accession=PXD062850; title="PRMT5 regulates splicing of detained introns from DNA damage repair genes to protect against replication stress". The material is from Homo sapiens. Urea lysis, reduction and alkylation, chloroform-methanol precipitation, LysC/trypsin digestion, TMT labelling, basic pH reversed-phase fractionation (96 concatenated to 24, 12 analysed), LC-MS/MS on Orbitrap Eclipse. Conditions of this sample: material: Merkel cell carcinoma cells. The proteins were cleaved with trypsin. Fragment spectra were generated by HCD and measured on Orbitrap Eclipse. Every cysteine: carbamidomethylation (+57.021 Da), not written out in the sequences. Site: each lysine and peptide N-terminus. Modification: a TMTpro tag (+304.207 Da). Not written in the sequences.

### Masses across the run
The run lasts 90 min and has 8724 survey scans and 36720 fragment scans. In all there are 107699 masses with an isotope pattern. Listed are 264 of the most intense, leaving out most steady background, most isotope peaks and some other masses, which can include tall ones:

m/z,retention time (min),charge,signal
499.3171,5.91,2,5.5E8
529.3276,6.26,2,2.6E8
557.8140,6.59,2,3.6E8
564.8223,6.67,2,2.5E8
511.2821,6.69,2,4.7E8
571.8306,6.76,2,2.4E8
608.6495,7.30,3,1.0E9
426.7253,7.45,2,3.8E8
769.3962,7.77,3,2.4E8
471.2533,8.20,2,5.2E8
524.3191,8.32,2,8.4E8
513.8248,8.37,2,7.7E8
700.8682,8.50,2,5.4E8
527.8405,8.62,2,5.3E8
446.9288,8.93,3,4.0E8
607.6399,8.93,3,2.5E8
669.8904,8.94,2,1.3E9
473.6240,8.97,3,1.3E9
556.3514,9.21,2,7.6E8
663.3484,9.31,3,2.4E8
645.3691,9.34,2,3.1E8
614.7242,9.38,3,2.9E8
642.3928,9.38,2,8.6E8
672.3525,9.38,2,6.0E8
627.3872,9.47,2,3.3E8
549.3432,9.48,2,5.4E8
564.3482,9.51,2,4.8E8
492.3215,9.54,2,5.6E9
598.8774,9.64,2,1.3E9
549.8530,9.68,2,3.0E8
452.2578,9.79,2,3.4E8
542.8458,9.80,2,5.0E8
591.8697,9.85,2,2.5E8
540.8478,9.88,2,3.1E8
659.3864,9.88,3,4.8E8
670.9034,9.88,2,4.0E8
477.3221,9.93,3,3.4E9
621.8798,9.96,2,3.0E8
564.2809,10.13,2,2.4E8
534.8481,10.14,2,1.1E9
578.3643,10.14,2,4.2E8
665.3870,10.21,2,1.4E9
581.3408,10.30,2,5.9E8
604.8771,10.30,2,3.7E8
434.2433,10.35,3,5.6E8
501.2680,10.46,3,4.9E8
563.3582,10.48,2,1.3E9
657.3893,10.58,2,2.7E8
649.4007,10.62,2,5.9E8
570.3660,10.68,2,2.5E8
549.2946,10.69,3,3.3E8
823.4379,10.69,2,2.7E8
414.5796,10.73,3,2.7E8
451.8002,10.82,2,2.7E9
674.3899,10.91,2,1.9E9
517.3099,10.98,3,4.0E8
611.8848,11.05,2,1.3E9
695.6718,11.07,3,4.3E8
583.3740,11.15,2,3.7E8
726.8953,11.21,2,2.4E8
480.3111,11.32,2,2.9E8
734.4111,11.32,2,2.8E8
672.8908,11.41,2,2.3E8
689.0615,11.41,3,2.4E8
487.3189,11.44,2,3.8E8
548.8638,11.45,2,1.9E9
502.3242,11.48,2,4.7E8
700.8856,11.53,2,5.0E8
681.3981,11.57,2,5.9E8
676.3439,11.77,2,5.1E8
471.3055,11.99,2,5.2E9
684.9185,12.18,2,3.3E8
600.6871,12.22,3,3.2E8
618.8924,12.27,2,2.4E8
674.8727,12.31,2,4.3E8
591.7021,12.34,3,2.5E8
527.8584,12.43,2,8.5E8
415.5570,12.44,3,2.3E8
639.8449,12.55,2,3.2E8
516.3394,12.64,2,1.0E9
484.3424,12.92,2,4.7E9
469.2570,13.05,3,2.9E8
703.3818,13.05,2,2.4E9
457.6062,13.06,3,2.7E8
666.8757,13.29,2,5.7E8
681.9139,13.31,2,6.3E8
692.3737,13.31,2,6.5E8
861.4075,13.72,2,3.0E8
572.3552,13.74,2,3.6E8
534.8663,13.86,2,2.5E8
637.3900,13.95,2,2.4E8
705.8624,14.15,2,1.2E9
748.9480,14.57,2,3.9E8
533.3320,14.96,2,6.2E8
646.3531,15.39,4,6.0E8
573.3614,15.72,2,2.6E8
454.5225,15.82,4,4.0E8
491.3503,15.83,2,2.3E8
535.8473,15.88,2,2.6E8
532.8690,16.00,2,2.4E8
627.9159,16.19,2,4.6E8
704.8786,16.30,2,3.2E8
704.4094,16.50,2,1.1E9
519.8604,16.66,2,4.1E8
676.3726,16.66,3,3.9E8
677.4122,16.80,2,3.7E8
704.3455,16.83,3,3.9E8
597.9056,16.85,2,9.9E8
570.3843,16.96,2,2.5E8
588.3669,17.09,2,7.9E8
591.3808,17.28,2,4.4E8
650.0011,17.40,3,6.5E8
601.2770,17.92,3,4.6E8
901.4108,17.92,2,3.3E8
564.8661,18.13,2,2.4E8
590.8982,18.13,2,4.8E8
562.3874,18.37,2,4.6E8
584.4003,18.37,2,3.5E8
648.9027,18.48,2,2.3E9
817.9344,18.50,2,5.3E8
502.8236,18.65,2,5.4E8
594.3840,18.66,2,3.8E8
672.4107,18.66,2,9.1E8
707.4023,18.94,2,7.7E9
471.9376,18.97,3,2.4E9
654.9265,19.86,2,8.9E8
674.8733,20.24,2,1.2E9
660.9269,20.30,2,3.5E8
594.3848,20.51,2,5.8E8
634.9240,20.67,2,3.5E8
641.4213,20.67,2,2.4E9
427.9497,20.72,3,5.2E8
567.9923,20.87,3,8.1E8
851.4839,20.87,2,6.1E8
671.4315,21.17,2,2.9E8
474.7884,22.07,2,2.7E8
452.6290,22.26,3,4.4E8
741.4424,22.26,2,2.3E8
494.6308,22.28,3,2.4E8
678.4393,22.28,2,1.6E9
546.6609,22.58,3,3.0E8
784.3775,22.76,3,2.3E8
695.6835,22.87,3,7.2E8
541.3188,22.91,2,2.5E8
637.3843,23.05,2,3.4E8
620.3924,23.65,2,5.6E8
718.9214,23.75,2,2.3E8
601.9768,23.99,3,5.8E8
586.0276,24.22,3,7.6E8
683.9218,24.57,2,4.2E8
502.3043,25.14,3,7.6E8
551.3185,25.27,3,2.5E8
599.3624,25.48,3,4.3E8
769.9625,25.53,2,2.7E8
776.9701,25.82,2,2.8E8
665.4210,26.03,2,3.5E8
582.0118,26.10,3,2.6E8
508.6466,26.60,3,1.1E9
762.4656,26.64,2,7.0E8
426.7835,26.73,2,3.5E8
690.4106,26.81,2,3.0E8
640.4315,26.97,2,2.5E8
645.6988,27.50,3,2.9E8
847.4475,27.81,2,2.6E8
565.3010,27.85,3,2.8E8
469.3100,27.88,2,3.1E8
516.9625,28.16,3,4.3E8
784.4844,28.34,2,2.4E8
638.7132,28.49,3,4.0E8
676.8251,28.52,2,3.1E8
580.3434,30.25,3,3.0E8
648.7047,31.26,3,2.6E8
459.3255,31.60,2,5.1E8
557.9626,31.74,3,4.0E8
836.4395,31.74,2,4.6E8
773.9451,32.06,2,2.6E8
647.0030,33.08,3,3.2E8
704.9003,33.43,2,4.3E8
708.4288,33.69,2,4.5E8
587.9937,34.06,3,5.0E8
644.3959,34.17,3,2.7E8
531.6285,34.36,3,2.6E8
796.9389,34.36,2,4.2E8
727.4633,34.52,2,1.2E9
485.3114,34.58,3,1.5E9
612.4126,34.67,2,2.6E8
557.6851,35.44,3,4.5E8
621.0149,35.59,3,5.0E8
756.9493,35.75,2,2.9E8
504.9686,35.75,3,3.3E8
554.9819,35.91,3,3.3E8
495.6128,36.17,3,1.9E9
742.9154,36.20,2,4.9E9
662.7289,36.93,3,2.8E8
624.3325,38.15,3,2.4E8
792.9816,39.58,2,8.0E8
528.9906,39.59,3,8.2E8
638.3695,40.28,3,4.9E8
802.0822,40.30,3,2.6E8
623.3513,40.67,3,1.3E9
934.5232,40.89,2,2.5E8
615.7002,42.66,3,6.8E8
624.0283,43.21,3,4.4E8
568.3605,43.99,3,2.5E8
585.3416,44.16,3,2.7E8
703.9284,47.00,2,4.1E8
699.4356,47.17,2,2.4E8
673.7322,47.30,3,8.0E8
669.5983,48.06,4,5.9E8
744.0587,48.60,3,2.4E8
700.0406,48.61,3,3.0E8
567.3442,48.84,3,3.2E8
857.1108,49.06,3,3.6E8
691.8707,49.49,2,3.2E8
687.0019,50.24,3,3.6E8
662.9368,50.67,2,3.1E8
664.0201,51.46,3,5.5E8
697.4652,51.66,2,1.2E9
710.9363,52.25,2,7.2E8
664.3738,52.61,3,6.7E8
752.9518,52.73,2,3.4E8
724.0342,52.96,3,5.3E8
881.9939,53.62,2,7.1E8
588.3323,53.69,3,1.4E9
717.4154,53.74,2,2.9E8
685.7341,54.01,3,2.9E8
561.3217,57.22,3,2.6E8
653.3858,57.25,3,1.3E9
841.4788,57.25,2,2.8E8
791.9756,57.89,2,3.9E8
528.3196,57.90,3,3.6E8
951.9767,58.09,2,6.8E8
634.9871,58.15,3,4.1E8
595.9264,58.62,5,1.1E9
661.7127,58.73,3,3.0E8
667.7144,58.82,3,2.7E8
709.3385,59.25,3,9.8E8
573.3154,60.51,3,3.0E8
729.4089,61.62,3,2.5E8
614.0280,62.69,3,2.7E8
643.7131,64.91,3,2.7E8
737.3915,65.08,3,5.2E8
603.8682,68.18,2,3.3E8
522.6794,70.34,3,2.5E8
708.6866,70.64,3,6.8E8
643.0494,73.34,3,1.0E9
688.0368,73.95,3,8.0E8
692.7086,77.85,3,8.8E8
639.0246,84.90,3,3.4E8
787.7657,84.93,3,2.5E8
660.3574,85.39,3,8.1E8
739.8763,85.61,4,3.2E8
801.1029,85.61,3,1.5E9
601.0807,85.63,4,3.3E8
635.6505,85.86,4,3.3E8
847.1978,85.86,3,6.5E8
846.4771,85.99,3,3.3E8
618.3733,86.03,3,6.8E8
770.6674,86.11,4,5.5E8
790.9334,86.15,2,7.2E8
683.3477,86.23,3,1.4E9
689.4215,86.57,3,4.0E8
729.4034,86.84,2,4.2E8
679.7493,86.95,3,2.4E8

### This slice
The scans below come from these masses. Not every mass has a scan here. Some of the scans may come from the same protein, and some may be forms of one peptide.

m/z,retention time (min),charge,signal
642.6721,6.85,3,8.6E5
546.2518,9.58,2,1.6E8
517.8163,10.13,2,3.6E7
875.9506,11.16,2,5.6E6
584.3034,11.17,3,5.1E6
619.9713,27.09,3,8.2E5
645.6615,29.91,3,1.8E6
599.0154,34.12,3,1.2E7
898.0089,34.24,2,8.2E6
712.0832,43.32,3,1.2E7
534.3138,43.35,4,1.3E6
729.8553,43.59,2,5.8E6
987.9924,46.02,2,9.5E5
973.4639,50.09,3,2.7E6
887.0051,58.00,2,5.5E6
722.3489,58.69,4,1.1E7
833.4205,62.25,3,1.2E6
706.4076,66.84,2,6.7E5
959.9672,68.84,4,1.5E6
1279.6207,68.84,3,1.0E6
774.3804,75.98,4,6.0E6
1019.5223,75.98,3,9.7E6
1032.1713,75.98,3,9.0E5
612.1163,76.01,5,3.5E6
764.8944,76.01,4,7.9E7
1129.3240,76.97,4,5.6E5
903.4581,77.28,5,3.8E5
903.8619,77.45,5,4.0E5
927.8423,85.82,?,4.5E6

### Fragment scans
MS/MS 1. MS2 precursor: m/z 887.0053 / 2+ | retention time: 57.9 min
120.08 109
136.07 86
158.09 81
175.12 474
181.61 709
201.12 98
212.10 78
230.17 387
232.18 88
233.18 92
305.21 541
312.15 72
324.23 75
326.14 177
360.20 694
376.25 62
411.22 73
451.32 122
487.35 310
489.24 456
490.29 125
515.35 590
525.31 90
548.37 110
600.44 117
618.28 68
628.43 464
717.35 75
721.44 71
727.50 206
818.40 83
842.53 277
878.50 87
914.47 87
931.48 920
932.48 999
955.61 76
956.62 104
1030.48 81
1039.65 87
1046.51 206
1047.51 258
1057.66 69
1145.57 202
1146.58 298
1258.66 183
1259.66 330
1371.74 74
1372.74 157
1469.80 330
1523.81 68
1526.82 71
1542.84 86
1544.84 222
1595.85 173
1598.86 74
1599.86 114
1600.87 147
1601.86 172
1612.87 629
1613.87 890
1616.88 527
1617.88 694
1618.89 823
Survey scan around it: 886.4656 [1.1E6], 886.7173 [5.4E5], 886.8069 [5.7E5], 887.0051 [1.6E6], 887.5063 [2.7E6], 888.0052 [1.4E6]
Interpretation: no peptide assigned

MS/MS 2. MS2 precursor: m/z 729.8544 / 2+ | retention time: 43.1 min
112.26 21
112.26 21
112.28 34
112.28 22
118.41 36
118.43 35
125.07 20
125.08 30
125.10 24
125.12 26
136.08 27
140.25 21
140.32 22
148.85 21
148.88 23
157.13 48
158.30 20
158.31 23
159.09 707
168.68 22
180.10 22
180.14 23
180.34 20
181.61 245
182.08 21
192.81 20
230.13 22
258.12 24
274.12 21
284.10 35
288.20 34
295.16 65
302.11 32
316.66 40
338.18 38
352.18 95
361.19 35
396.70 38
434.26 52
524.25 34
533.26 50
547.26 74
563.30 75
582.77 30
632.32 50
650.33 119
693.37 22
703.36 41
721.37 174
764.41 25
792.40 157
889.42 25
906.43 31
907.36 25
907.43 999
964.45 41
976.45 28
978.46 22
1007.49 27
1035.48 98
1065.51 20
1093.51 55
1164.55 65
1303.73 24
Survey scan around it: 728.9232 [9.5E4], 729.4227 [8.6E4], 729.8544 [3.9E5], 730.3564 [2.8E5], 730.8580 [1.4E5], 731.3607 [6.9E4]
Interpretation: EESAADWALY
ID confidence: 99%
Fragment assignments: 182.08 [y1], 295.16 [y2], 434.26 [b1], 563.30 [b2], 650.33 [b3], 721.37 [b4], 792.40 [b5], 907.43 [b6], 1093.51 [b7], 1164.55 [b8], 632.32 [b3-H2O], 703.36 [b4-H2O], 889.42 [b6-H2O], 693.37 [a4], 764.41 [a5], 1065.51 [a7], 230.13 [int. WA-CO], 258.12 [int. WA], 274.12 [int. DW-CO], 302.11 [int. DW], 136.08 [imm(Y)], 159.09 [imm(W)]

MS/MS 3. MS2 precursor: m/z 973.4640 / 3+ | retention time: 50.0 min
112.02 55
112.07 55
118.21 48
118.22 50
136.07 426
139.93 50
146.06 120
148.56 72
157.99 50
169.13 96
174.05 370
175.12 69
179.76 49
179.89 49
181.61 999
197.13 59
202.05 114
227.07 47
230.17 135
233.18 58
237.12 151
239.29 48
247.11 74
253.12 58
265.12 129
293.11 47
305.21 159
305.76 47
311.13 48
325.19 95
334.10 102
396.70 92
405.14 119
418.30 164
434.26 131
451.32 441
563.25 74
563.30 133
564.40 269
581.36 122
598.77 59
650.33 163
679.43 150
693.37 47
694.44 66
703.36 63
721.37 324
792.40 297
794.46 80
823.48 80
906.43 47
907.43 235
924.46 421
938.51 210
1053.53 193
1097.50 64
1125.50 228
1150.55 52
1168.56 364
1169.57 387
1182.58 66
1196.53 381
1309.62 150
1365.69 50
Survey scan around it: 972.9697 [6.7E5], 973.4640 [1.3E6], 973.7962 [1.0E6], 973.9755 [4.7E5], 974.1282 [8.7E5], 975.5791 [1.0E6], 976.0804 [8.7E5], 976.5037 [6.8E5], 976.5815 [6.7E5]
Relative to scan 2, this peptide measures about 1459.68 Da heavier. Recurring here: scan 2's b1, b2, b3, b4, b5 and b6.
Interpretation: EESAADW(+31.99)ALYTYEDGSDDLK
ID confidence: 90%
Fragment assignments: 451.32 [y1], 564.40 [y2], 679.43 [y3], 794.46 [y4], 938.51 [y6], 1053.53 [y7], 1182.58 [y8], 434.26 [b1], 563.30 [b2], 650.33 [b3], 721.37 [b4], 792.40 [b5], 907.43 [b6], 1125.50 [b7], 1196.53 [b8], 1309.62 [b9], 703.36 [b4-H2O], 693.37 [a4], 1097.50 [a7], 237.12 [int. YT-CO], 247.11 [int. YT-H2O], 265.12 [int. YT], 293.11 [int. YE], 334.10 [int. DW(+31.99)], 405.14 [int. ADW(+31.99)], 136.07 [imm(Y)], 305.21 [tag ion]

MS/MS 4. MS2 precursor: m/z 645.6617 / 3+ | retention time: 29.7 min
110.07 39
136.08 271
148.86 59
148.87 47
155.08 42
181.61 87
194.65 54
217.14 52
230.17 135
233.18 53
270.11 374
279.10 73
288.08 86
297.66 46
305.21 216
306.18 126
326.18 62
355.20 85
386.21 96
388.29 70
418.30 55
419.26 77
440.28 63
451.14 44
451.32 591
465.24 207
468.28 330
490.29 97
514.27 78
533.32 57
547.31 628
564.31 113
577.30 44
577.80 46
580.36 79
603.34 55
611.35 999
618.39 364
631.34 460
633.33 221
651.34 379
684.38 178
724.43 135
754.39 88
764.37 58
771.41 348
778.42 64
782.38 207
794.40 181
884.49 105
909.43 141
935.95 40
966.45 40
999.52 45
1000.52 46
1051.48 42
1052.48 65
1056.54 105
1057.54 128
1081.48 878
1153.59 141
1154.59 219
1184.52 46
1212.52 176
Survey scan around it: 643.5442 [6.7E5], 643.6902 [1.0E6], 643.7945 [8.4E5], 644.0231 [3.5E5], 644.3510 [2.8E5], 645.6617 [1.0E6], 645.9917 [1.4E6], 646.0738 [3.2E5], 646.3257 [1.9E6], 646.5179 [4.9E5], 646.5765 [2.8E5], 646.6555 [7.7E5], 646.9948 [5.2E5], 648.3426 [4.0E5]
Interpretation: CVSMPGDISGLQGGPR
ID confidence: 99%
Fragment assignments: 386.21 [y4], 514.27 [y5], 684.38 [y7], 771.41 [y8], 884.49 [y9], 999.52 [y10], 1056.54 [y11], 1153.59 [y12], 577.30 [y12²⁺], 465.24 [b1], 564.31 [b2], 651.34 [b3], 782.38 [b4], 1051.48 [b7], 754.39 [y8-NH3], 633.33 [b3-H2O], 764.37 [b4-H2O], 270.11 [int. PGD], 305.21 [tag ion], 577.80 [y12²⁺ iso1], 1000.52 [y10 iso1], 1057.54 [y11 iso1]
Likely interfering peptide: YYYDGDMICK (3+, m/z 645.99): 451.32 [y1], 611.35 [y2], 631.34 [b2], 724.43 [y3], 794.40 [b3], 909.43 [b4], 966.45 [b5], 1081.48 [b6], 1212.52 [b7]

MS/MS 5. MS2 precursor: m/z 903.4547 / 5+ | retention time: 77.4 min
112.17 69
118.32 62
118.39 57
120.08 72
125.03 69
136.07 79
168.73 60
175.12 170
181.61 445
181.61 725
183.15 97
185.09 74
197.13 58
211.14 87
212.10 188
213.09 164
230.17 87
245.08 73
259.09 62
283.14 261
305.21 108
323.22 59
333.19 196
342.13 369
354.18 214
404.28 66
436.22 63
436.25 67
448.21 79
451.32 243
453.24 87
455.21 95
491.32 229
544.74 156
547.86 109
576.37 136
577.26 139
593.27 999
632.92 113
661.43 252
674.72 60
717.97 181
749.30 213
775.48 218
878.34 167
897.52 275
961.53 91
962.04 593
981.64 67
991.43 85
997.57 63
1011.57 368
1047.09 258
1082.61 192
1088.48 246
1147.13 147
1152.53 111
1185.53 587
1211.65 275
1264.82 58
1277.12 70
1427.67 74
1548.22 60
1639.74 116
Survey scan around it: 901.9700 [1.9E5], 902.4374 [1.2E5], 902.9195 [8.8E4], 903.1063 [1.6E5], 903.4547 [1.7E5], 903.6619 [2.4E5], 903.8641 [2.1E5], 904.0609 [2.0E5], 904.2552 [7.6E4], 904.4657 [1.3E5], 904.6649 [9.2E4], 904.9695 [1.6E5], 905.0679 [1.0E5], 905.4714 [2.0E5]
Interpretation: MIKLGLGIDEDEVAAEEPNAAVPDEIPPLEGDEDASR
ID confidence: 90%
Fragment assignments: 175.12 [y1], 333.19 [y3], 448.21 [y4], 577.26 [y5], 749.30 [y7], 878.34 [y8], 991.43 [y9], 1088.48 [y10], 544.74 [y10²⁺], 1185.53 [y11], 593.27 [y11²⁺], 1427.67 [y13], 1639.74 [y15], 436.25 [b1], 981.64 [b3], 491.32 [b3²⁺], 547.86 [b4²⁺], 576.37 [b5²⁺], 1264.82 [b6], 632.92 [b6²⁺], 661.43 [b7²⁺], 717.97 [b8²⁺], 775.48 [b9²⁺], 897.52 [b11²⁺], 962.04 [b12²⁺], 1011.57 [b13²⁺], 1047.09 [b14²⁺], 1082.61 [b15²⁺], 1147.13 [b16²⁺], 1211.65 [b17²⁺], 183.15 [int. IP-CO], 185.09 [int. PD-CO], 197.13 [int. VP], 211.14 [int. IP], 212.10 [int. PN], 213.09 [int. PD], 245.08 [int. DE], 259.09 [int. EE], 283.14 [int. PNA], 342.13 [int. PDE], 354.18 [int. PNAA], 453.24 [int. PNAAV], 455.21 [int. PDEI], 305.21 [tag ion]

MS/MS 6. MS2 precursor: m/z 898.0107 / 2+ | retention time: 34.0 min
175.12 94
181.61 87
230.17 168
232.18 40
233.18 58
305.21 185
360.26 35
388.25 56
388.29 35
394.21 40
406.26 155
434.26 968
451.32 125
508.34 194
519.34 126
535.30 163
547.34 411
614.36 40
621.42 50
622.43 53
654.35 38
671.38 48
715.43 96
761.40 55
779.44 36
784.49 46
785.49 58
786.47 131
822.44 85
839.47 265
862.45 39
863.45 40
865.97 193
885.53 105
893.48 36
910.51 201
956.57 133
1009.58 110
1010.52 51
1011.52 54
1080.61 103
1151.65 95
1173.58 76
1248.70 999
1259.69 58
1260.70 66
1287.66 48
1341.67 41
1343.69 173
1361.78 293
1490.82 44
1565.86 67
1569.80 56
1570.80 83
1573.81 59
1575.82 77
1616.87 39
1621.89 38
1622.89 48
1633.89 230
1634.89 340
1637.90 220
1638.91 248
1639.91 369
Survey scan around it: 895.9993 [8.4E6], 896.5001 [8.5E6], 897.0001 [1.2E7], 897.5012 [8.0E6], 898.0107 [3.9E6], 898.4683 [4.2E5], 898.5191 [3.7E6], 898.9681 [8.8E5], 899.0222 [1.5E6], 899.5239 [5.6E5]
Interpretation: ELPAAVAPAGPASLAR
ID confidence: 90%
Fragment assignments: 175.12 [y1], 614.36 [y6], 671.38 [y7], 839.47 [y9], 910.51 [y10], 1009.58 [y11], 1080.61 [y12], 1151.65 [y13], 1248.70 [y14], 1361.78 [y15], 434.26 [b1], 547.34 [b2], 715.43 [b4], 786.47 [b5], 885.53 [b6], 956.57 [b7], 654.35 [y7-NH3], 822.44 [y9-NH3], 893.48 [y10-NH3], 406.26 [a1], 519.34 [a2], 394.21 [int. PAGPA], 305.21 [tag ion]

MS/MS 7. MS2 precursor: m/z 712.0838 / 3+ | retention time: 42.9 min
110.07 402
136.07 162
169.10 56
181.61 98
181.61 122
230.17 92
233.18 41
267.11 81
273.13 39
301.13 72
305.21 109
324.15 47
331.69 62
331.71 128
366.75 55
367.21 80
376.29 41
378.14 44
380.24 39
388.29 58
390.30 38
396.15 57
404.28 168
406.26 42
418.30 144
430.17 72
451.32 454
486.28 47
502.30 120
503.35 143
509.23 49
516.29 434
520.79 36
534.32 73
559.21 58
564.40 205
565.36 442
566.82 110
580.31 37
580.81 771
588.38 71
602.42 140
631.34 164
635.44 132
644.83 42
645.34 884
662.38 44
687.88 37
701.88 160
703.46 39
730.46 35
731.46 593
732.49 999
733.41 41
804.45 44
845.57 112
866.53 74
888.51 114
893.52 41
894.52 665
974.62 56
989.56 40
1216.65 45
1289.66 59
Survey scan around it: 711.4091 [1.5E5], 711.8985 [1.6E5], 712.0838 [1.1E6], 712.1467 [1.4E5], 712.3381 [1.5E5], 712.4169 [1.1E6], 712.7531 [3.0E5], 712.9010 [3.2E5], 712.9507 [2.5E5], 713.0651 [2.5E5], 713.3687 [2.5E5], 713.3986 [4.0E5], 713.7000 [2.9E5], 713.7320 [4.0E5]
Interpretation: VVVEYHEELPALK
ID confidence: 99%
Fragment assignments: 451.32 [y1], 564.40 [y2], 635.44 [y3], 732.49 [y4], 366.75 [y4²⁺], 845.57 [y5], 974.62 [y6], 404.28 [b1], 503.35 [b2], 602.42 [b3], 731.46 [b4], 894.52 [b5], 516.29 [b6²⁺], 580.81 [b7²⁺], 1289.66 [b8], 645.34 [b8²⁺], 701.88 [b9²⁺], 376.29 [a1], 703.46 [a4], 866.53 [a5], 169.10 [int. PA], 267.11 [int. HE], 273.13 [int. YH-CO], 301.13 [int. YH], 378.14 [int. HEE-H2O], 396.15 [int. HEE], 430.17 [int. EYH], 509.23 [int. HEEL], 559.21 [int. EYHE], 110.07 [imm(H)], 136.07 [imm(Y)], 305.21 [tag ion]

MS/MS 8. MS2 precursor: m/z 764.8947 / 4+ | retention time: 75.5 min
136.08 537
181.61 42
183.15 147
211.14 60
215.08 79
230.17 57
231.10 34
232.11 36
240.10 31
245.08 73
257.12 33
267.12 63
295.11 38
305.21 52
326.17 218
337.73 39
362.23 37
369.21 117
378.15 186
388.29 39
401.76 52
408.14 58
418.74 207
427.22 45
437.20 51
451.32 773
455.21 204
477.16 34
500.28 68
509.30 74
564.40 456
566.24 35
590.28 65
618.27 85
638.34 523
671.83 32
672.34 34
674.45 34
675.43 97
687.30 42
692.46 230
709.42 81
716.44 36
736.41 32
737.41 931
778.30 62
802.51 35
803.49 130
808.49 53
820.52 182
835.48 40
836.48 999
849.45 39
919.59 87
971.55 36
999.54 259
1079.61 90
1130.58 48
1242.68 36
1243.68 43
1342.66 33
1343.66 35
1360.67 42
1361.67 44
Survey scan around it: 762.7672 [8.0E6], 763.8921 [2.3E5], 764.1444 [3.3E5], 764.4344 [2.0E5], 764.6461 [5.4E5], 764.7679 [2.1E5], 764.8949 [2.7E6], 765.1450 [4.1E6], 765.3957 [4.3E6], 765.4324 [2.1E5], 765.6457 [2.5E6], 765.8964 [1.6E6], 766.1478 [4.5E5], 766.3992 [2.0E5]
Interpretation: GFEVVYMTEPIDEYCVQQLK
ID confidence: 99%
Fragment assignments: 451.32 [y1], 564.40 [y2], 692.46 [y3], 820.52 [y4], 919.59 [y5], 1079.61 [y6], 1242.68 [y7], 362.23 [b1], 509.30 [b2], 638.34 [b3], 737.41 [b4], 836.48 [b5], 999.54 [b6], 1130.58 [b7], 1360.67 [b9], 674.45 [y3-H2O], 675.43 [y3-NH3], 802.51 [y4-H2O], 803.49 [y4-NH3], 1342.66 [b9-H2O], 709.42 [a4], 808.49 [a5], 971.55 [a6], 183.15 [int. PI-CO], 211.14 [int. PI], 231.10 [int. TE], 245.08 [int. DE], 257.12 [int. QQ], 267.12 [int. YM-CO], 295.11 [int. YM], 326.17 [int. PID], 408.14 [int. DEY], 455.21 [int. EPID], 618.27 [int. PIDEY], 778.30 [int. PIDEYC], 136.08 [imm(Y)], 305.21 [tag ion], 1243.68 [y7 iso1], 1343.66 [b9-H2O iso1], 1361.67 [b9 iso1]

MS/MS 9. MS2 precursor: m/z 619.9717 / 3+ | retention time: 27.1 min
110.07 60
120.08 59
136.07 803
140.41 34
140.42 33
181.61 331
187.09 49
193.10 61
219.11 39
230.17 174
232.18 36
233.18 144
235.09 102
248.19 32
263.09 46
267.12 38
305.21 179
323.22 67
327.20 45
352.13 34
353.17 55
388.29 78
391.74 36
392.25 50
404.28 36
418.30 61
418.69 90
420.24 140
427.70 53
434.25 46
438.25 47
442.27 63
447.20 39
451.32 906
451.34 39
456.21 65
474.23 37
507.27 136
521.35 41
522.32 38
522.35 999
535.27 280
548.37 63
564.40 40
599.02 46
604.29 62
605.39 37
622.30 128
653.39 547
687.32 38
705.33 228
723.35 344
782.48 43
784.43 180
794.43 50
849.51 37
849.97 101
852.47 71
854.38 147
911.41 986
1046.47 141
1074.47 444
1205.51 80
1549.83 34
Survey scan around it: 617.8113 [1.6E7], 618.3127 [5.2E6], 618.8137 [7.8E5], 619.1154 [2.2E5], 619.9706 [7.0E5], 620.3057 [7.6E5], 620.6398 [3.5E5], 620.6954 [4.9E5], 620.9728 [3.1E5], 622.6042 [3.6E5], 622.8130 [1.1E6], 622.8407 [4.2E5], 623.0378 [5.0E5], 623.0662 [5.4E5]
Interpretation: DN(+0.98)STMGYMMAK
ID confidence: 99%
Fragment assignments: 451.32 [y1], 522.35 [y2], 653.39 [y3], 327.20 [y3²⁺], 784.43 [y4], 420.24 [b1], 535.27 [b2], 622.30 [b3], 723.35 [b4], 854.38 [b5], 911.41 [b6], 1074.47 [b7], 1205.51 [b8], 604.29 [b3-H2O], 705.33 [b4-H2O], 392.25 [a1], 507.27 [a2], 1046.47 [a7], 235.09 [int. MM-CO], 263.09 [int. MM], 352.13 [int. MGY], 136.07 [imm(Y)], 305.21 [tag ion]

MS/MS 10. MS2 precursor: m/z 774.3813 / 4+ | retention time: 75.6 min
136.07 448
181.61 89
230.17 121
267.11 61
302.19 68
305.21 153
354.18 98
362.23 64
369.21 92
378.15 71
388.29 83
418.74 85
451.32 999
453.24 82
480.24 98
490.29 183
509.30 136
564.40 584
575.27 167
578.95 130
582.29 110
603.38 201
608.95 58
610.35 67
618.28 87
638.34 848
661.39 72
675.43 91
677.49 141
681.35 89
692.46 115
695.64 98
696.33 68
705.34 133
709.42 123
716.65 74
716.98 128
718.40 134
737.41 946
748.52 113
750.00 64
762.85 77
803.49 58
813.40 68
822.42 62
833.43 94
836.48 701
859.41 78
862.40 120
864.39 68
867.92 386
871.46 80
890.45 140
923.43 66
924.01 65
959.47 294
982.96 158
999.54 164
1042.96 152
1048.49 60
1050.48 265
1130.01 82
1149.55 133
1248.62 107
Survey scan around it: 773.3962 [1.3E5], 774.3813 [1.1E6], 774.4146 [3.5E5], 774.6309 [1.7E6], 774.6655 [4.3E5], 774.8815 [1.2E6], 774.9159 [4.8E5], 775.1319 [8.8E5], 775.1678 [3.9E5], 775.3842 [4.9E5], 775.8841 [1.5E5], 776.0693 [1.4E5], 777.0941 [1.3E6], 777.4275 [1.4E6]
Compared with scan 8, the neutral mass is about 37.95 Da heavier. Shared peaks include scan 8's b2, b3, b4, b5, b6, y1, y2 and y3.
Interpretation: GFEVVYMTEPIDEYCVQQLK, carrying a calcium ion in place of two protons (+37.947 Da) at an undetermined site
ID confidence: 90%
Fragment assignments: 451.32 [y1], 564.40 [y2], 692.46 [y3], 762.85 [y9²⁺], 867.92 [y11²⁺], 982.96 [y13²⁺], 1048.49 [y14²⁺], 1130.01 [y15²⁺], 362.23 [b1], 509.30 [b2], 638.34 [b3], 737.41 [b4], 836.48 [b5], 999.54 [b6], 675.43 [y3-NH3], 803.49 [y4-NH3], 859.41 [y11-NH3²⁺], 923.43 [y12-H2O²⁺], 610.35 [a3], 709.42 [a4], 136.07 [imm(Y)], 305.21 [tag ion]

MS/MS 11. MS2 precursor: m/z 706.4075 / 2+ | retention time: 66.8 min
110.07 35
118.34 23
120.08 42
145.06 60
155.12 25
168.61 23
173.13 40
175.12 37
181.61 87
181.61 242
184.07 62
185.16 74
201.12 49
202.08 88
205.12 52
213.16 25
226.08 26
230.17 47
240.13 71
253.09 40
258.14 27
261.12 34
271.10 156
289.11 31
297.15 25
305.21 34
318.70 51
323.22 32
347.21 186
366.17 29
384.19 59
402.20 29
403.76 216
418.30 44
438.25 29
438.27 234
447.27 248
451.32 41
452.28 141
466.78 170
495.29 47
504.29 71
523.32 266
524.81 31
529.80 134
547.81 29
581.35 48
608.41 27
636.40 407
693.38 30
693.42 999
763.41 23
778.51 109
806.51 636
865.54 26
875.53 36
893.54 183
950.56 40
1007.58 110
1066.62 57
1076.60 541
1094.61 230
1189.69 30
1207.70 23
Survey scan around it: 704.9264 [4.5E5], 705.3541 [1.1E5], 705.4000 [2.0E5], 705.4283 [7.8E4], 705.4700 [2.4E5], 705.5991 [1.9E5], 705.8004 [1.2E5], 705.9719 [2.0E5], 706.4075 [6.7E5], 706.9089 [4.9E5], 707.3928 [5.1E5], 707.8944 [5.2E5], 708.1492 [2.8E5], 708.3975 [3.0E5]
Interpretation: FALGLSGGSLVS
ID confidence: 99%
Fragment assignments: 205.12 [y2], 452.28 [b1], 523.32 [b2], 636.40 [b3], 693.42 [b4], 806.51 [b5], 893.54 [b6], 950.56 [b7], 1007.58 [b8], 1094.61 [b9], 1207.70 [b10], 875.53 [b6-H2O], 1076.60 [b9-H2O], 1189.69 [b10-H2O], 608.41 [a3], 778.51 [a5], 865.54 [a6], 1066.62 [a9], 145.06 [int. SG], 173.13 [int. LS-CO], 184.07 [int. SGG-H2O], 185.16 [int. LV-CO], 201.12 [int. LS], 202.08 [int. SGG], 213.16 [int. LV], 240.13 [int. GLS-H2O], 258.14 [int. GLS], 289.11 [int. SGGS], 120.08 [imm(F)], 305.21 [tag ion]

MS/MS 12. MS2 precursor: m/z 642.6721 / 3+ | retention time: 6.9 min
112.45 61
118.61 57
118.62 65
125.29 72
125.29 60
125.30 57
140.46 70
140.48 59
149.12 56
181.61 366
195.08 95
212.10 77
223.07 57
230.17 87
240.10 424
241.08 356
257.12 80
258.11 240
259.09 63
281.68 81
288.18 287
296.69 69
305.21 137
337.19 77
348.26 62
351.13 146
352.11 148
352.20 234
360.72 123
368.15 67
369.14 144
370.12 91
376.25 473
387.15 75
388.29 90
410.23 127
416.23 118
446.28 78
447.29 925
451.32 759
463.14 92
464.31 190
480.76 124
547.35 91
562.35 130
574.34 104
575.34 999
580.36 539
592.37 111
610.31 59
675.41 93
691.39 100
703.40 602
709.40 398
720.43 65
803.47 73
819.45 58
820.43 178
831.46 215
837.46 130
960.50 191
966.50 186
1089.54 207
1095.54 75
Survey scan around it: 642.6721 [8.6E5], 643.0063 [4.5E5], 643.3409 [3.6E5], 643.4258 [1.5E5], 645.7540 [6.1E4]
Interpretation: AAQQQEEQEEK
ID confidence: 99%
Fragment assignments: 451.32 [y1], 580.36 [y2], 709.40 [y3], 837.46 [y4], 966.50 [y5], 1095.54 [y6], 376.25 [b1], 447.29 [b2], 575.34 [b3], 703.40 [b4], 831.46 [b5], 960.50 [b6], 1089.54 [b7], 562.35 [y2-H2O], 281.68 [y2-H2O²⁺], 691.39 [y3-H2O], 819.45 [y4-H2O], 820.43 [y4-NH3], 410.23 [y4-H2O²⁺], 348.26 [a1], 547.35 [a3], 675.41 [a4], 803.47 [a5], 240.10 [int. QE-H2O], 241.08 [int. EE-H2O], 257.12 [int. QQ], 258.11 [int. QE], 259.09 [int. EE], 369.14 [int. QEE-H2O], 387.15 [int. QEE], 305.21 [tag ion]

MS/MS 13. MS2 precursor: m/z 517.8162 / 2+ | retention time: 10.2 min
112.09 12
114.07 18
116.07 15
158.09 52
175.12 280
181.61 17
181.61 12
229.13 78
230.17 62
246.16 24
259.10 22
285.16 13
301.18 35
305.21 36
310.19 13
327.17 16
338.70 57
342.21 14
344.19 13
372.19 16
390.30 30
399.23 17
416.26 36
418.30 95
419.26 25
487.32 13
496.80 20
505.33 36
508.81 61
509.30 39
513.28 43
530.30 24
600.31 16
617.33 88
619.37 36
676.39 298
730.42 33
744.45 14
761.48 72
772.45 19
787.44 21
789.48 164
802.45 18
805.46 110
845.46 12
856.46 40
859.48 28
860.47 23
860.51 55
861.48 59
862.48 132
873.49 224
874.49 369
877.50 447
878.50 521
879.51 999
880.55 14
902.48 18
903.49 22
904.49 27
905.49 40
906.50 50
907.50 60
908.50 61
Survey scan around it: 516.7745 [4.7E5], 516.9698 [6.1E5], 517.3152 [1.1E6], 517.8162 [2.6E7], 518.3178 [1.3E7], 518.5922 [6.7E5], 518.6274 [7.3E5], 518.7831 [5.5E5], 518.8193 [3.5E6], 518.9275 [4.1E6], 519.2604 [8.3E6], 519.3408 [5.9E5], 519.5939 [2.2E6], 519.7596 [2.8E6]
Interpretation: LSNGLAR
ID confidence: 99%
Fragment assignments: 175.12 [y1], 246.16 [y2], 416.26 [y4], 530.30 [y5], 617.33 [y6], 418.30 [b1], 505.33 [b2], 619.37 [b3], 676.39 [b4], 789.48 [b5], 860.51 [b6], 158.09 [y1-NH3], 229.13 [y2-NH3], 342.21 [y3-NH3], 399.23 [y4-NH3], 513.28 [y5-NH3], 600.31 [y6-NH3], 487.32 [b2-H2O], 772.45 [b5-NH3], 390.30 [a1], 761.48 [a5], 508.81 [parent-H2O²⁺], 509.30 [parent-NH3²⁺], 259.10 [int. SNG], 285.16 [int. NGL], 372.19 [int. SNGL], 112.09 [imm(R-NH3)], 305.21 [tag ion]

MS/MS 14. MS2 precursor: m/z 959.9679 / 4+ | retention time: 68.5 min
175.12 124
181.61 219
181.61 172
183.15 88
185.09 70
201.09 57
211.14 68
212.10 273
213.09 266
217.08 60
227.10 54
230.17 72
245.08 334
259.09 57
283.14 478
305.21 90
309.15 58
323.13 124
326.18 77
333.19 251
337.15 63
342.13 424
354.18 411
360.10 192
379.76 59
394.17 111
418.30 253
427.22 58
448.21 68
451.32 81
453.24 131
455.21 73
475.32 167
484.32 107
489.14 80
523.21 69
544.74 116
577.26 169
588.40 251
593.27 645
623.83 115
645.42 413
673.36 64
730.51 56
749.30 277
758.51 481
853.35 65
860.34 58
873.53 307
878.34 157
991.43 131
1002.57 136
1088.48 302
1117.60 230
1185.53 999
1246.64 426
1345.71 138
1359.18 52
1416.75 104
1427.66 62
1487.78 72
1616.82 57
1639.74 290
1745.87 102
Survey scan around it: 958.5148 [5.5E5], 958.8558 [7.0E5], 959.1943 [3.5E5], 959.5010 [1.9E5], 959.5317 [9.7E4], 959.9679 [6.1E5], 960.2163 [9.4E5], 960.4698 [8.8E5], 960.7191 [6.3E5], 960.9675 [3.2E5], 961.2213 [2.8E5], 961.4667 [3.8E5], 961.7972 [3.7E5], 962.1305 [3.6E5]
Relative to scan 5, this peptide measures about 676.39 Da lighter. Recurring here: scan 5's y8, y9, y10, y10²⁺, y11, y11²⁺, y13 and y15.
Interpretation: LGLGIDEDEVAAEEPNAAVPDEIPPLEGDEDASR
ID confidence: 99%
Fragment assignments: 175.12 [y1], 333.19 [y3], 448.21 [y4], 577.26 [y5], 749.30 [y7], 878.34 [y8], 991.43 [y9], 1088.48 [y10], 544.74 [y10²⁺], 1185.53 [y11], 593.27 [y11²⁺], 1427.66 [y13], 1639.74 [y15], 418.30 [b1], 475.32 [b2], 588.40 [b3], 645.42 [b4], 758.51 [b5], 873.53 [b6], 1002.57 [b7], 1117.60 [b8], 1246.64 [b9], 1345.71 [b10], 1416.75 [b11], 1487.78 [b12], 1616.82 [b13], 1745.87 [b14], 860.34 [y8-H2O], 730.51 [a5], 183.15 [int. IP-CO], 185.09 [int. PD-CO], 201.09 [int. AE], 211.14 [int. IP], 212.10 [int. PN], 213.09 [int. PD], 217.08 [int. DE-CO], 227.10 [int. EP], 245.08 [int. DE], 259.09 [int. EE], 283.14 [int. PNA], 342.13 [int. PDE], 354.18 [int. PNAA], 360.10 [int. DED], 453.24 [int. PNAAV], 455.21 [int. PDEI], 489.14 [int. DEDE], 305.21 [tag ion]

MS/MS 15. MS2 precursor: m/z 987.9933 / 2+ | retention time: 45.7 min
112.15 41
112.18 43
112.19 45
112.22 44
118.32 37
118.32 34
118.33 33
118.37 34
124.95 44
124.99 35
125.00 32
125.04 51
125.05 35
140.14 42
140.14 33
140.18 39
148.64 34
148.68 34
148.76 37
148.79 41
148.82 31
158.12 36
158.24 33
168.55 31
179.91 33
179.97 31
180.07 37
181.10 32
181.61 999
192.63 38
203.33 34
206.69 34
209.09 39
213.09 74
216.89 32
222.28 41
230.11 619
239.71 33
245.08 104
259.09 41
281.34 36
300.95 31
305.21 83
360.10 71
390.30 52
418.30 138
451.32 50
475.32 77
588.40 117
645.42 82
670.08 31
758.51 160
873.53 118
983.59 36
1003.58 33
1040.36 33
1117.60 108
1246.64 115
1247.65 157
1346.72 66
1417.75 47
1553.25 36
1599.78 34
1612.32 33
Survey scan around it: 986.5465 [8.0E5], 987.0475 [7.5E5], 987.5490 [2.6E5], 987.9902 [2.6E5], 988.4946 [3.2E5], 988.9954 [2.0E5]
Against scan 14, this peptide measures about 1861.87 Da lighter. Recurring here: scan 14's b1, b2, b3, b4, b5, b6, b8 and b9.
Interpretation: LGLGIDEDEVAAEEPN
ID confidence: 99%
Fragment assignments: 230.11 [y2], 418.30 [b1], 475.32 [b2], 588.40 [b3], 645.42 [b4], 758.51 [b5], 873.53 [b6], 1117.60 [b8], 1246.64 [b9], 213.09 [y2-NH3], 390.30 [a1], 360.10 [int. DED], 305.21 [tag ion], 1247.65 [b9 iso1]

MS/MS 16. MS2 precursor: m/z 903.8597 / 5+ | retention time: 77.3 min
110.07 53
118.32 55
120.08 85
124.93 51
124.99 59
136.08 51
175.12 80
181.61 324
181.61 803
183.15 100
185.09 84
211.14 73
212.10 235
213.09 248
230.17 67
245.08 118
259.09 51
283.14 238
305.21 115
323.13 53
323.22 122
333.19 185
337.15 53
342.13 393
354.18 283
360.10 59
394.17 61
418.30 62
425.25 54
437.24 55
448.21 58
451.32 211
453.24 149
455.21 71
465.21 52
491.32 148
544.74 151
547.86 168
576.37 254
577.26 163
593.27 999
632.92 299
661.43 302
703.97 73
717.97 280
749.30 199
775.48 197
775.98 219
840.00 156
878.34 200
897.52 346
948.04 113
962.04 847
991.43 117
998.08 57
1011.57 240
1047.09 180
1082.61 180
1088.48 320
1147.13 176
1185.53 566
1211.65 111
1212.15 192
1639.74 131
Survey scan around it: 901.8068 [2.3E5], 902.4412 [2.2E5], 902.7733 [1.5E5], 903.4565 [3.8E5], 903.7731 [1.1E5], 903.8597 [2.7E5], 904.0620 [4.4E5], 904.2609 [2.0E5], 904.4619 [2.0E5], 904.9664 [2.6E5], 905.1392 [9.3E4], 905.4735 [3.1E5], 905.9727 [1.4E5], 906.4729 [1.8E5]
Interpretation: MIKLGLGIDEDEVAAEEPNAAVPDEIPPLEGDEDASR with an M+2 precursor
ID confidence: 95%
Lower-ranked matches: MIKLGLGIDEDEVAAEEPN(+0.98)AAVPDEIPPLEGDEDASR with an M+1 precursor (5%)
Fragment assignments (first sequence): 175.12 [y1], 333.19 [y3], 448.21 [y4], 577.26 [y5], 749.30 [y7], 878.34 [y8], 991.43 [y9], 1088.48 [y10], 544.74 [y10²⁺], 1185.53 [y11], 593.27 [y11²⁺], 1639.74 [y15], 491.32 [b3²⁺], 547.86 [b4²⁺], 576.37 [b5²⁺], 632.92 [b6²⁺], 661.43 [b7²⁺], 717.97 [b8²⁺], 775.48 [b9²⁺], 840.00 [b10²⁺], 897.52 [b11²⁺], 962.04 [b12²⁺], 1011.57 [b13²⁺], 1047.09 [b14²⁺], 1082.61 [b15²⁺], 1147.13 [b16²⁺], 1211.65 [b17²⁺], 183.15 [int. IP-CO], 185.09 [int. PD-CO], 211.14 [int. IP], 212.10 [int. PN], 213.09 [int. PD], 245.08 [int. DE], 259.09 [int. EE], 283.14 [int. PNA], 342.13 [int. PDE], 354.18 [int. PNAA], 360.10 [int. DED], 437.24 [int. EIPP], 453.24 [int. PNAAV], 455.21 [int. PDEI], 305.21 [tag ion], 775.98 [b9²⁺ iso1], 1212.15 [b17²⁺ iso1]

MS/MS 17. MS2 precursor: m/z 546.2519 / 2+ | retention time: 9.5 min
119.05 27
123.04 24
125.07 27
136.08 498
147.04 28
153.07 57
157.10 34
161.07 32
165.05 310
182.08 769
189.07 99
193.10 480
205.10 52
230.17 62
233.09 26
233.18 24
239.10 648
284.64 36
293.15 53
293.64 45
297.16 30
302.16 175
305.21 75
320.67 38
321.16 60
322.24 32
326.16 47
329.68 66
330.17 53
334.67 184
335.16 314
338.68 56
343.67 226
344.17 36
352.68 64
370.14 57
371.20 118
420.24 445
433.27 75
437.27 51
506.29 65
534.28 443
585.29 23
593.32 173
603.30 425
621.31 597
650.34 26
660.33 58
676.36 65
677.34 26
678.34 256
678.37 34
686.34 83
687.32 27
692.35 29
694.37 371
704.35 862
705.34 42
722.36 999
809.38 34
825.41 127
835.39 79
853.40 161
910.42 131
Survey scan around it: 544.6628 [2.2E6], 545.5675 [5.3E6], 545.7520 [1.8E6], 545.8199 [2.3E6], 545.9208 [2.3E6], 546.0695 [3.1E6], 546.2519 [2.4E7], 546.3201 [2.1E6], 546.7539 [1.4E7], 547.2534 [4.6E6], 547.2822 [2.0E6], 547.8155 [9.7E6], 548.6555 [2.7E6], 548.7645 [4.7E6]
Interpretation: DNSTMGY
ID confidence: 99%
Fragment assignments: 182.08 [y1], 239.10 [y2], 370.14 [y3], 420.24 [b1], 534.28 [b2], 621.31 [b3], 722.36 [b4], 853.40 [b5], 910.42 [b6], 603.30 [b3-H2O], 704.35 [b4-H2O], 705.34 [b4-NH3], 835.39 [b5-H2O], 506.29 [a2], 593.32 [a3], 694.37 [a4], 825.41 [a5], 161.07 [int. MG-CO], 189.07 [int. MG], 205.10 [int. TM-CO], 233.09 [int. TM], 136.08 [imm(Y)], 305.21 [tag ion]

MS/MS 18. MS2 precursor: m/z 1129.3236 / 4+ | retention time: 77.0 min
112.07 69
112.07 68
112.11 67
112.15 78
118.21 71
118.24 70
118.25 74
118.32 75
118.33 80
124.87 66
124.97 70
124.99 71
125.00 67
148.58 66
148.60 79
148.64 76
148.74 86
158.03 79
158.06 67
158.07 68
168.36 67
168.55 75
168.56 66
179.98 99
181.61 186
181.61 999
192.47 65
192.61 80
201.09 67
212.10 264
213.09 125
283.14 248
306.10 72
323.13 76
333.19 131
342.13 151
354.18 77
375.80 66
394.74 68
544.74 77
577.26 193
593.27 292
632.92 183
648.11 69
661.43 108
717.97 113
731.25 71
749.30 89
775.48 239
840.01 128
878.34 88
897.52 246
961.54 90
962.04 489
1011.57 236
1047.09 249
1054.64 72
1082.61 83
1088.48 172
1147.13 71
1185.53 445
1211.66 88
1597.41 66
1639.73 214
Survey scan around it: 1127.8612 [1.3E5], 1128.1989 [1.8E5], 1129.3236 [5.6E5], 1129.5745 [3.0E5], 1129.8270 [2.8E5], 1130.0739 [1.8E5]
Interpretation: MIKLGLGIDEDEVAAEEPNAAVPDEIPPLEGDEDASR with an M+1 precursor
ID confidence: 98%
Fragment assignments: 333.19 [y3], 577.26 [y5], 749.30 [y7], 878.34 [y8], 1088.48 [y10], 544.74 [y10²⁺], 1185.53 [y11], 593.27 [y11²⁺], 1639.73 [y15], 632.92 [b6²⁺], 661.43 [b7²⁺], 717.97 [b8²⁺], 775.48 [b9²⁺], 840.01 [b10²⁺], 897.52 [b11²⁺], 962.04 [b12²⁺], 1011.57 [b13²⁺], 1047.09 [b14²⁺], 1082.61 [b15²⁺], 1147.13 [b16²⁺], 1211.66 [b17²⁺], 201.09 [int. AE], 212.10 [int. PN], 213.09 [int. PD], 283.14 [int. PNA], 342.13 [int. PDE], 354.18 [int. PNAA]

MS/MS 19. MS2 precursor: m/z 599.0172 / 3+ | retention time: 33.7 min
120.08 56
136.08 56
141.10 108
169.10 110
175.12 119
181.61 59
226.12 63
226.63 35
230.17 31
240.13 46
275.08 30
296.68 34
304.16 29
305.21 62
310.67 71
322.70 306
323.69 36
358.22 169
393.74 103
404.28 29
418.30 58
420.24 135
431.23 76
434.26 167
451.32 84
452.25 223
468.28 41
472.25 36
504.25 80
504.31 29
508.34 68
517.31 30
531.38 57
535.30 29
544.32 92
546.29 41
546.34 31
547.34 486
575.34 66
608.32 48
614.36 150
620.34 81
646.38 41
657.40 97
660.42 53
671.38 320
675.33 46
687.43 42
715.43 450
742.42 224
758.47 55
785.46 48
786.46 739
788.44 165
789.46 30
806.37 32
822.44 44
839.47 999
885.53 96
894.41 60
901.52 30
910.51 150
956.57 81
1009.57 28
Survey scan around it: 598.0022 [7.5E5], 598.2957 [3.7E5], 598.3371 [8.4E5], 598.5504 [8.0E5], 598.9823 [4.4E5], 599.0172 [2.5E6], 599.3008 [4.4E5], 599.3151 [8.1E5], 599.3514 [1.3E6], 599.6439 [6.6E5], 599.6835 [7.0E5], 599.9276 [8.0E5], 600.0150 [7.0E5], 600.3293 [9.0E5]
The same neutral mass as scan 6, in a different charge state and at about the same time. Shared peaks include that scan's b6, b7, y1, y6, y7, y9, y10 and y11.
Interpretation: ELPAAVAPAGPASLAR
ID confidence: 99%
Fragment assignments: 175.12 [y1], 517.31 [y5], 614.36 [y6], 671.38 [y7], 742.42 [y8], 839.47 [y9], 420.24 [y9²⁺], 910.51 [y10], 1009.57 [y11], 434.26 [b1], 547.34 [b2], 715.43 [b4], 786.46 [b5], 885.53 [b6], 956.57 [b7], 822.44 [y9-NH3], 687.43 [a4], 758.47 [a5], 141.10 [int. PA-CO], 169.10 [int. PA], 226.12 [int. PAG], 240.13 [int. PAA], 305.21 [tag ion]

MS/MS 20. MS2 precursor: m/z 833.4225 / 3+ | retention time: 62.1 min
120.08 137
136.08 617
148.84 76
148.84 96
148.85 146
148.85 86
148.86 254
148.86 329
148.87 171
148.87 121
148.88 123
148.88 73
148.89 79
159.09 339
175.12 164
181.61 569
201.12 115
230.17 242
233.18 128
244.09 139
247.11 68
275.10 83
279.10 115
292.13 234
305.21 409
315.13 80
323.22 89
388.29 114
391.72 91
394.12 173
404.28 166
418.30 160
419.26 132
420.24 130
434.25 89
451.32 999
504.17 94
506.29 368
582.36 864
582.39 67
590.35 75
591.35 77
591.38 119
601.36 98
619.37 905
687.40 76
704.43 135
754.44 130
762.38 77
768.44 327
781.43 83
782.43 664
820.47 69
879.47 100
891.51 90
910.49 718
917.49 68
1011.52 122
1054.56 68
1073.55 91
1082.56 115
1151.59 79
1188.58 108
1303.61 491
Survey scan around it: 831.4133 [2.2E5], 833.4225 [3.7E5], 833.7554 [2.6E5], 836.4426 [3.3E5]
Interpretation: NSLYQYDDIADQWMK
ID confidence: 99%
Fragment assignments: 451.32 [y1], 582.36 [y2], 768.44 [y3], 1011.52 [y5], 1082.56 [y6], 419.26 [b1], 506.29 [b2], 619.37 [b3], 782.43 [b4], 910.49 [b5], 1073.55 [b6], 1188.58 [b7], 1303.61 [b8], 879.47 [y4-NH3], 601.36 [b3-H2O], 591.38 [a3], 754.44 [a4], 201.12 [int. SL], 244.09 [int. DQ], 279.10 [int. YD], 292.13 [int. YQ], 315.13 [int. ADQ], 394.12 [int. YDD], 136.08 [imm(Y)], 159.09 [imm(W)], 305.21 [tag ion]

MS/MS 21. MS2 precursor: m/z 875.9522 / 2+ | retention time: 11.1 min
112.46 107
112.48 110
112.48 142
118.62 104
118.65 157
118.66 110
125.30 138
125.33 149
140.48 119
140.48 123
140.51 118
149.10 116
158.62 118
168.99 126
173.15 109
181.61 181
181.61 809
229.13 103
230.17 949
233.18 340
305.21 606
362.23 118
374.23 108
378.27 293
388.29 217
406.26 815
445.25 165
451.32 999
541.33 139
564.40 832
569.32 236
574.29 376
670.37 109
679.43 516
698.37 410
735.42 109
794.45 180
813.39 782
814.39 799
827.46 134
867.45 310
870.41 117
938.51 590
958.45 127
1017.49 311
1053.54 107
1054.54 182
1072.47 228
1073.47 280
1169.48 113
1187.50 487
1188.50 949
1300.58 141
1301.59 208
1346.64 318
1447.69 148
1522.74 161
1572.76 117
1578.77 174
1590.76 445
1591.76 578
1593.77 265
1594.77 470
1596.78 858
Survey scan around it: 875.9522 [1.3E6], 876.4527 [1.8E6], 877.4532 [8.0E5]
Against scan 3, this peptide measures about 1167.48 Da lighter. Recurring here: scan 3's y1, y2, y3, y4, y6 and y7.
Interpretation: TYEDGSDDLK
ID confidence: 99%
Fragment assignments: 451.32 [y1], 564.40 [y2], 679.43 [y3], 794.45 [y4], 938.51 [y6], 1053.54 [y7], 406.26 [b1], 569.32 [b2], 698.37 [b3], 813.39 [b4], 870.41 [b5], 1072.47 [b7], 1187.50 [b8], 1300.58 [b9], 1169.48 [b8-H2O], 378.27 [a1], 541.33 [a2], 670.37 [a3], 305.21 [tag ion], 814.39 [b4 iso1], 1073.47 [b7 iso1], 1301.59 [b9 iso1]

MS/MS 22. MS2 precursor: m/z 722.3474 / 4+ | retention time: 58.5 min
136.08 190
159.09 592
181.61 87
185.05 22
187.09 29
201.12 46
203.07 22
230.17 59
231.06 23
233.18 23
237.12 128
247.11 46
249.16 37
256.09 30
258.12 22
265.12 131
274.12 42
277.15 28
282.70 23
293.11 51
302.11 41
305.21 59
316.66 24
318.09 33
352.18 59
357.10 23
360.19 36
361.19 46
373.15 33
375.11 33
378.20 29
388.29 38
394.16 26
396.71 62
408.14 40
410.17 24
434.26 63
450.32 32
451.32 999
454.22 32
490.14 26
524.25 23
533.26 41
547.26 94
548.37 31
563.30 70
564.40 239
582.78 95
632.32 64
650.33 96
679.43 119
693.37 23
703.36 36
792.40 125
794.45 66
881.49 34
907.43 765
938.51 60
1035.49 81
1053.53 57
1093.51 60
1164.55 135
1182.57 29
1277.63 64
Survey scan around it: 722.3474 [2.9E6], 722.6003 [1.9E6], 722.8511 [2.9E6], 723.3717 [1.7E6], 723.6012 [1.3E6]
Compared with scan 3, the neutral mass is about 32.01 Da lighter. The peaks in common include that scan's b6, y1, y2, y3, y4, y6, y7 and y8. Shifted by that mass: that scan's b7 to 1093.51, b8 to 1164.55, b9 to 1277.63.
Interpretation: EESAADWALYTYEDGSDDLK
ID confidence: 99%
Fragment assignments: 451.32 [y1], 564.40 [y2], 282.70 [y2²⁺], 679.43 [y3], 794.45 [y4], 881.49 [y5], 938.51 [y6], 1053.53 [y7], 1182.57 [y8], 434.26 [b1], 563.30 [b2], 650.33 [b3], 792.40 [b5], 907.43 [b6], 1093.51 [b7], 1164.55 [b8], 1277.63 [b9], 632.32 [b3-H2O], 703.36 [b4-H2O], 185.05 [int. SD-H2O], 203.07 [int. SD], 231.06 [int. DD], 237.12 [int. YT-CO], 247.11 [int. YT-H2O], 249.16 [int. LY-CO], 258.12 [int. WA], 265.12 [int. YT], 274.12 [int. DW-CO], 277.15 [int. LY], 293.11 [int. YE], 302.11 [int. DW], 318.09 [int. SDD], 360.19 [int. LYT-H2O], 373.15 [int. ADW], 375.11 [int. DGSD], 378.20 [int. LYT], 394.16 [int. TYE], 408.14 [int. YED], 136.08 [imm(Y)], 159.09 [imm(W)], 305.21 [tag ion]

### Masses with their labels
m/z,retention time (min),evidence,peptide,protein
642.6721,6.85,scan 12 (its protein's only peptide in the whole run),AAQQQEEQEEK,IGBP1 (rests on one peptide)
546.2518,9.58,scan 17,DNSTMGY,HSP90AB1 (or a close relative)
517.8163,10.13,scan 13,LSNGLAR,DBN1
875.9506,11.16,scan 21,TYEDGSDDLK,DBN1
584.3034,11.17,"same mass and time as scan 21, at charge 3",TYEDGSDDLK,DBN1
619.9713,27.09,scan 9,DN(+0.98)STMGYMMAK,HSP90AB1 (or a close relative)
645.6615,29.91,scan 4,CVSMPGDISGLQGGPR,PNPLA6
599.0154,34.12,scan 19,ELPAAVAPAGPASLAR,PGLS
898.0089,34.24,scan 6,ELPAAVAPAGPASLAR,PGLS
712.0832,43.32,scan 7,VVVEYHEELPALK,NCBP3
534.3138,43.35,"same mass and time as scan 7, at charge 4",VVVEYHEELPALK,NCBP3
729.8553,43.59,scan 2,EESAADWALY,DBN1
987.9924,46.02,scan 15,LGLGIDEDEVAAEEPN,HSP90AB1
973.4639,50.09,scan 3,EESAADW(+31.99)ALYTYEDGSDDLK,DBN1
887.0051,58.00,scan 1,unlabelled,-
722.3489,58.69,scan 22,EESAADWALYTYEDGSDDLK,DBN1
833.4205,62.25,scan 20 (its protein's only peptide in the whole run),NSLYQYDDIADQWMK,KBTBD8 (rests on one peptide)
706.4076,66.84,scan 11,FALGLSGGSLVS,PGLS
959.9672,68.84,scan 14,LGLGIDEDEVAAEEPNAAVPDEIPPLEGDEDASR,HSP90AB1
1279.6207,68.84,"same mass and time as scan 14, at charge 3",LGLGIDEDEVAAEEPNAAVPDEIPPLEGDEDASR,HSP90AB1
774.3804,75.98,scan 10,GFEVVYMTEPIDEYCVQQLK with a calcium ion in place of two protons (+37.947 Da) (unlocalised),HSP90AB1 (or a close relative)
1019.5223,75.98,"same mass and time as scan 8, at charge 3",GFEVVYMTEPIDEYCVQQLK,HSP90AB1 (or a close relative)
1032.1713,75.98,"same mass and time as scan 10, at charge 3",GFEVVYMTEPIDEYCVQQLK with a calcium ion in place of two protons (+37.947 Da); the site is not settled,HSP90AB1 (or a close relative)
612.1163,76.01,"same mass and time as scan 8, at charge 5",GFEVVYMTEPIDEYCVQQLK,HSP90AB1 (or a close relative)
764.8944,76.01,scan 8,GFEVVYMTEPIDEYCVQQLK,HSP90AB1 (or a close relative)
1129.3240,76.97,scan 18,MIKLGLGIDEDEVAAEEPNAAVPDEIPPLEGDEDASR with an M+1 precursor,HSP90AB1
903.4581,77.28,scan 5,MIKLGLGIDEDEVAAEEPNAAVPDEIPPLEGDEDASR,HSP90AB1
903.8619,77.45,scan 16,MIKLGLGIDEDEVAAEEPNAAVPDEIPPLEGDEDASR with an M+2 precursor,HSP90AB1
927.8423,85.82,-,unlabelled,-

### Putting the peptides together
- Scans 2, 3, 13, 21 and 22: 4 peptides of Drebrin (DBN1, Q16643). These scans cover residues 23-42 and 133-139 of its 649 residues.
- Scans 5, 8, 9, 10, 14, 15, 16, 17 and 18: 6 peptides of Heat shock protein HSP 90-beta (HSP90AB1, P08238). These scans cover residues 507-526, 613-623 and 683-719 of its 724 residues. 3 of the peptides could also come from a close relative.
- Scans 6, 11 and 19: 2 peptides of 6-phosphogluconolactonase (PGLS, O95336). These scans cover residues 41-52 and 57-72 of its 258 residues.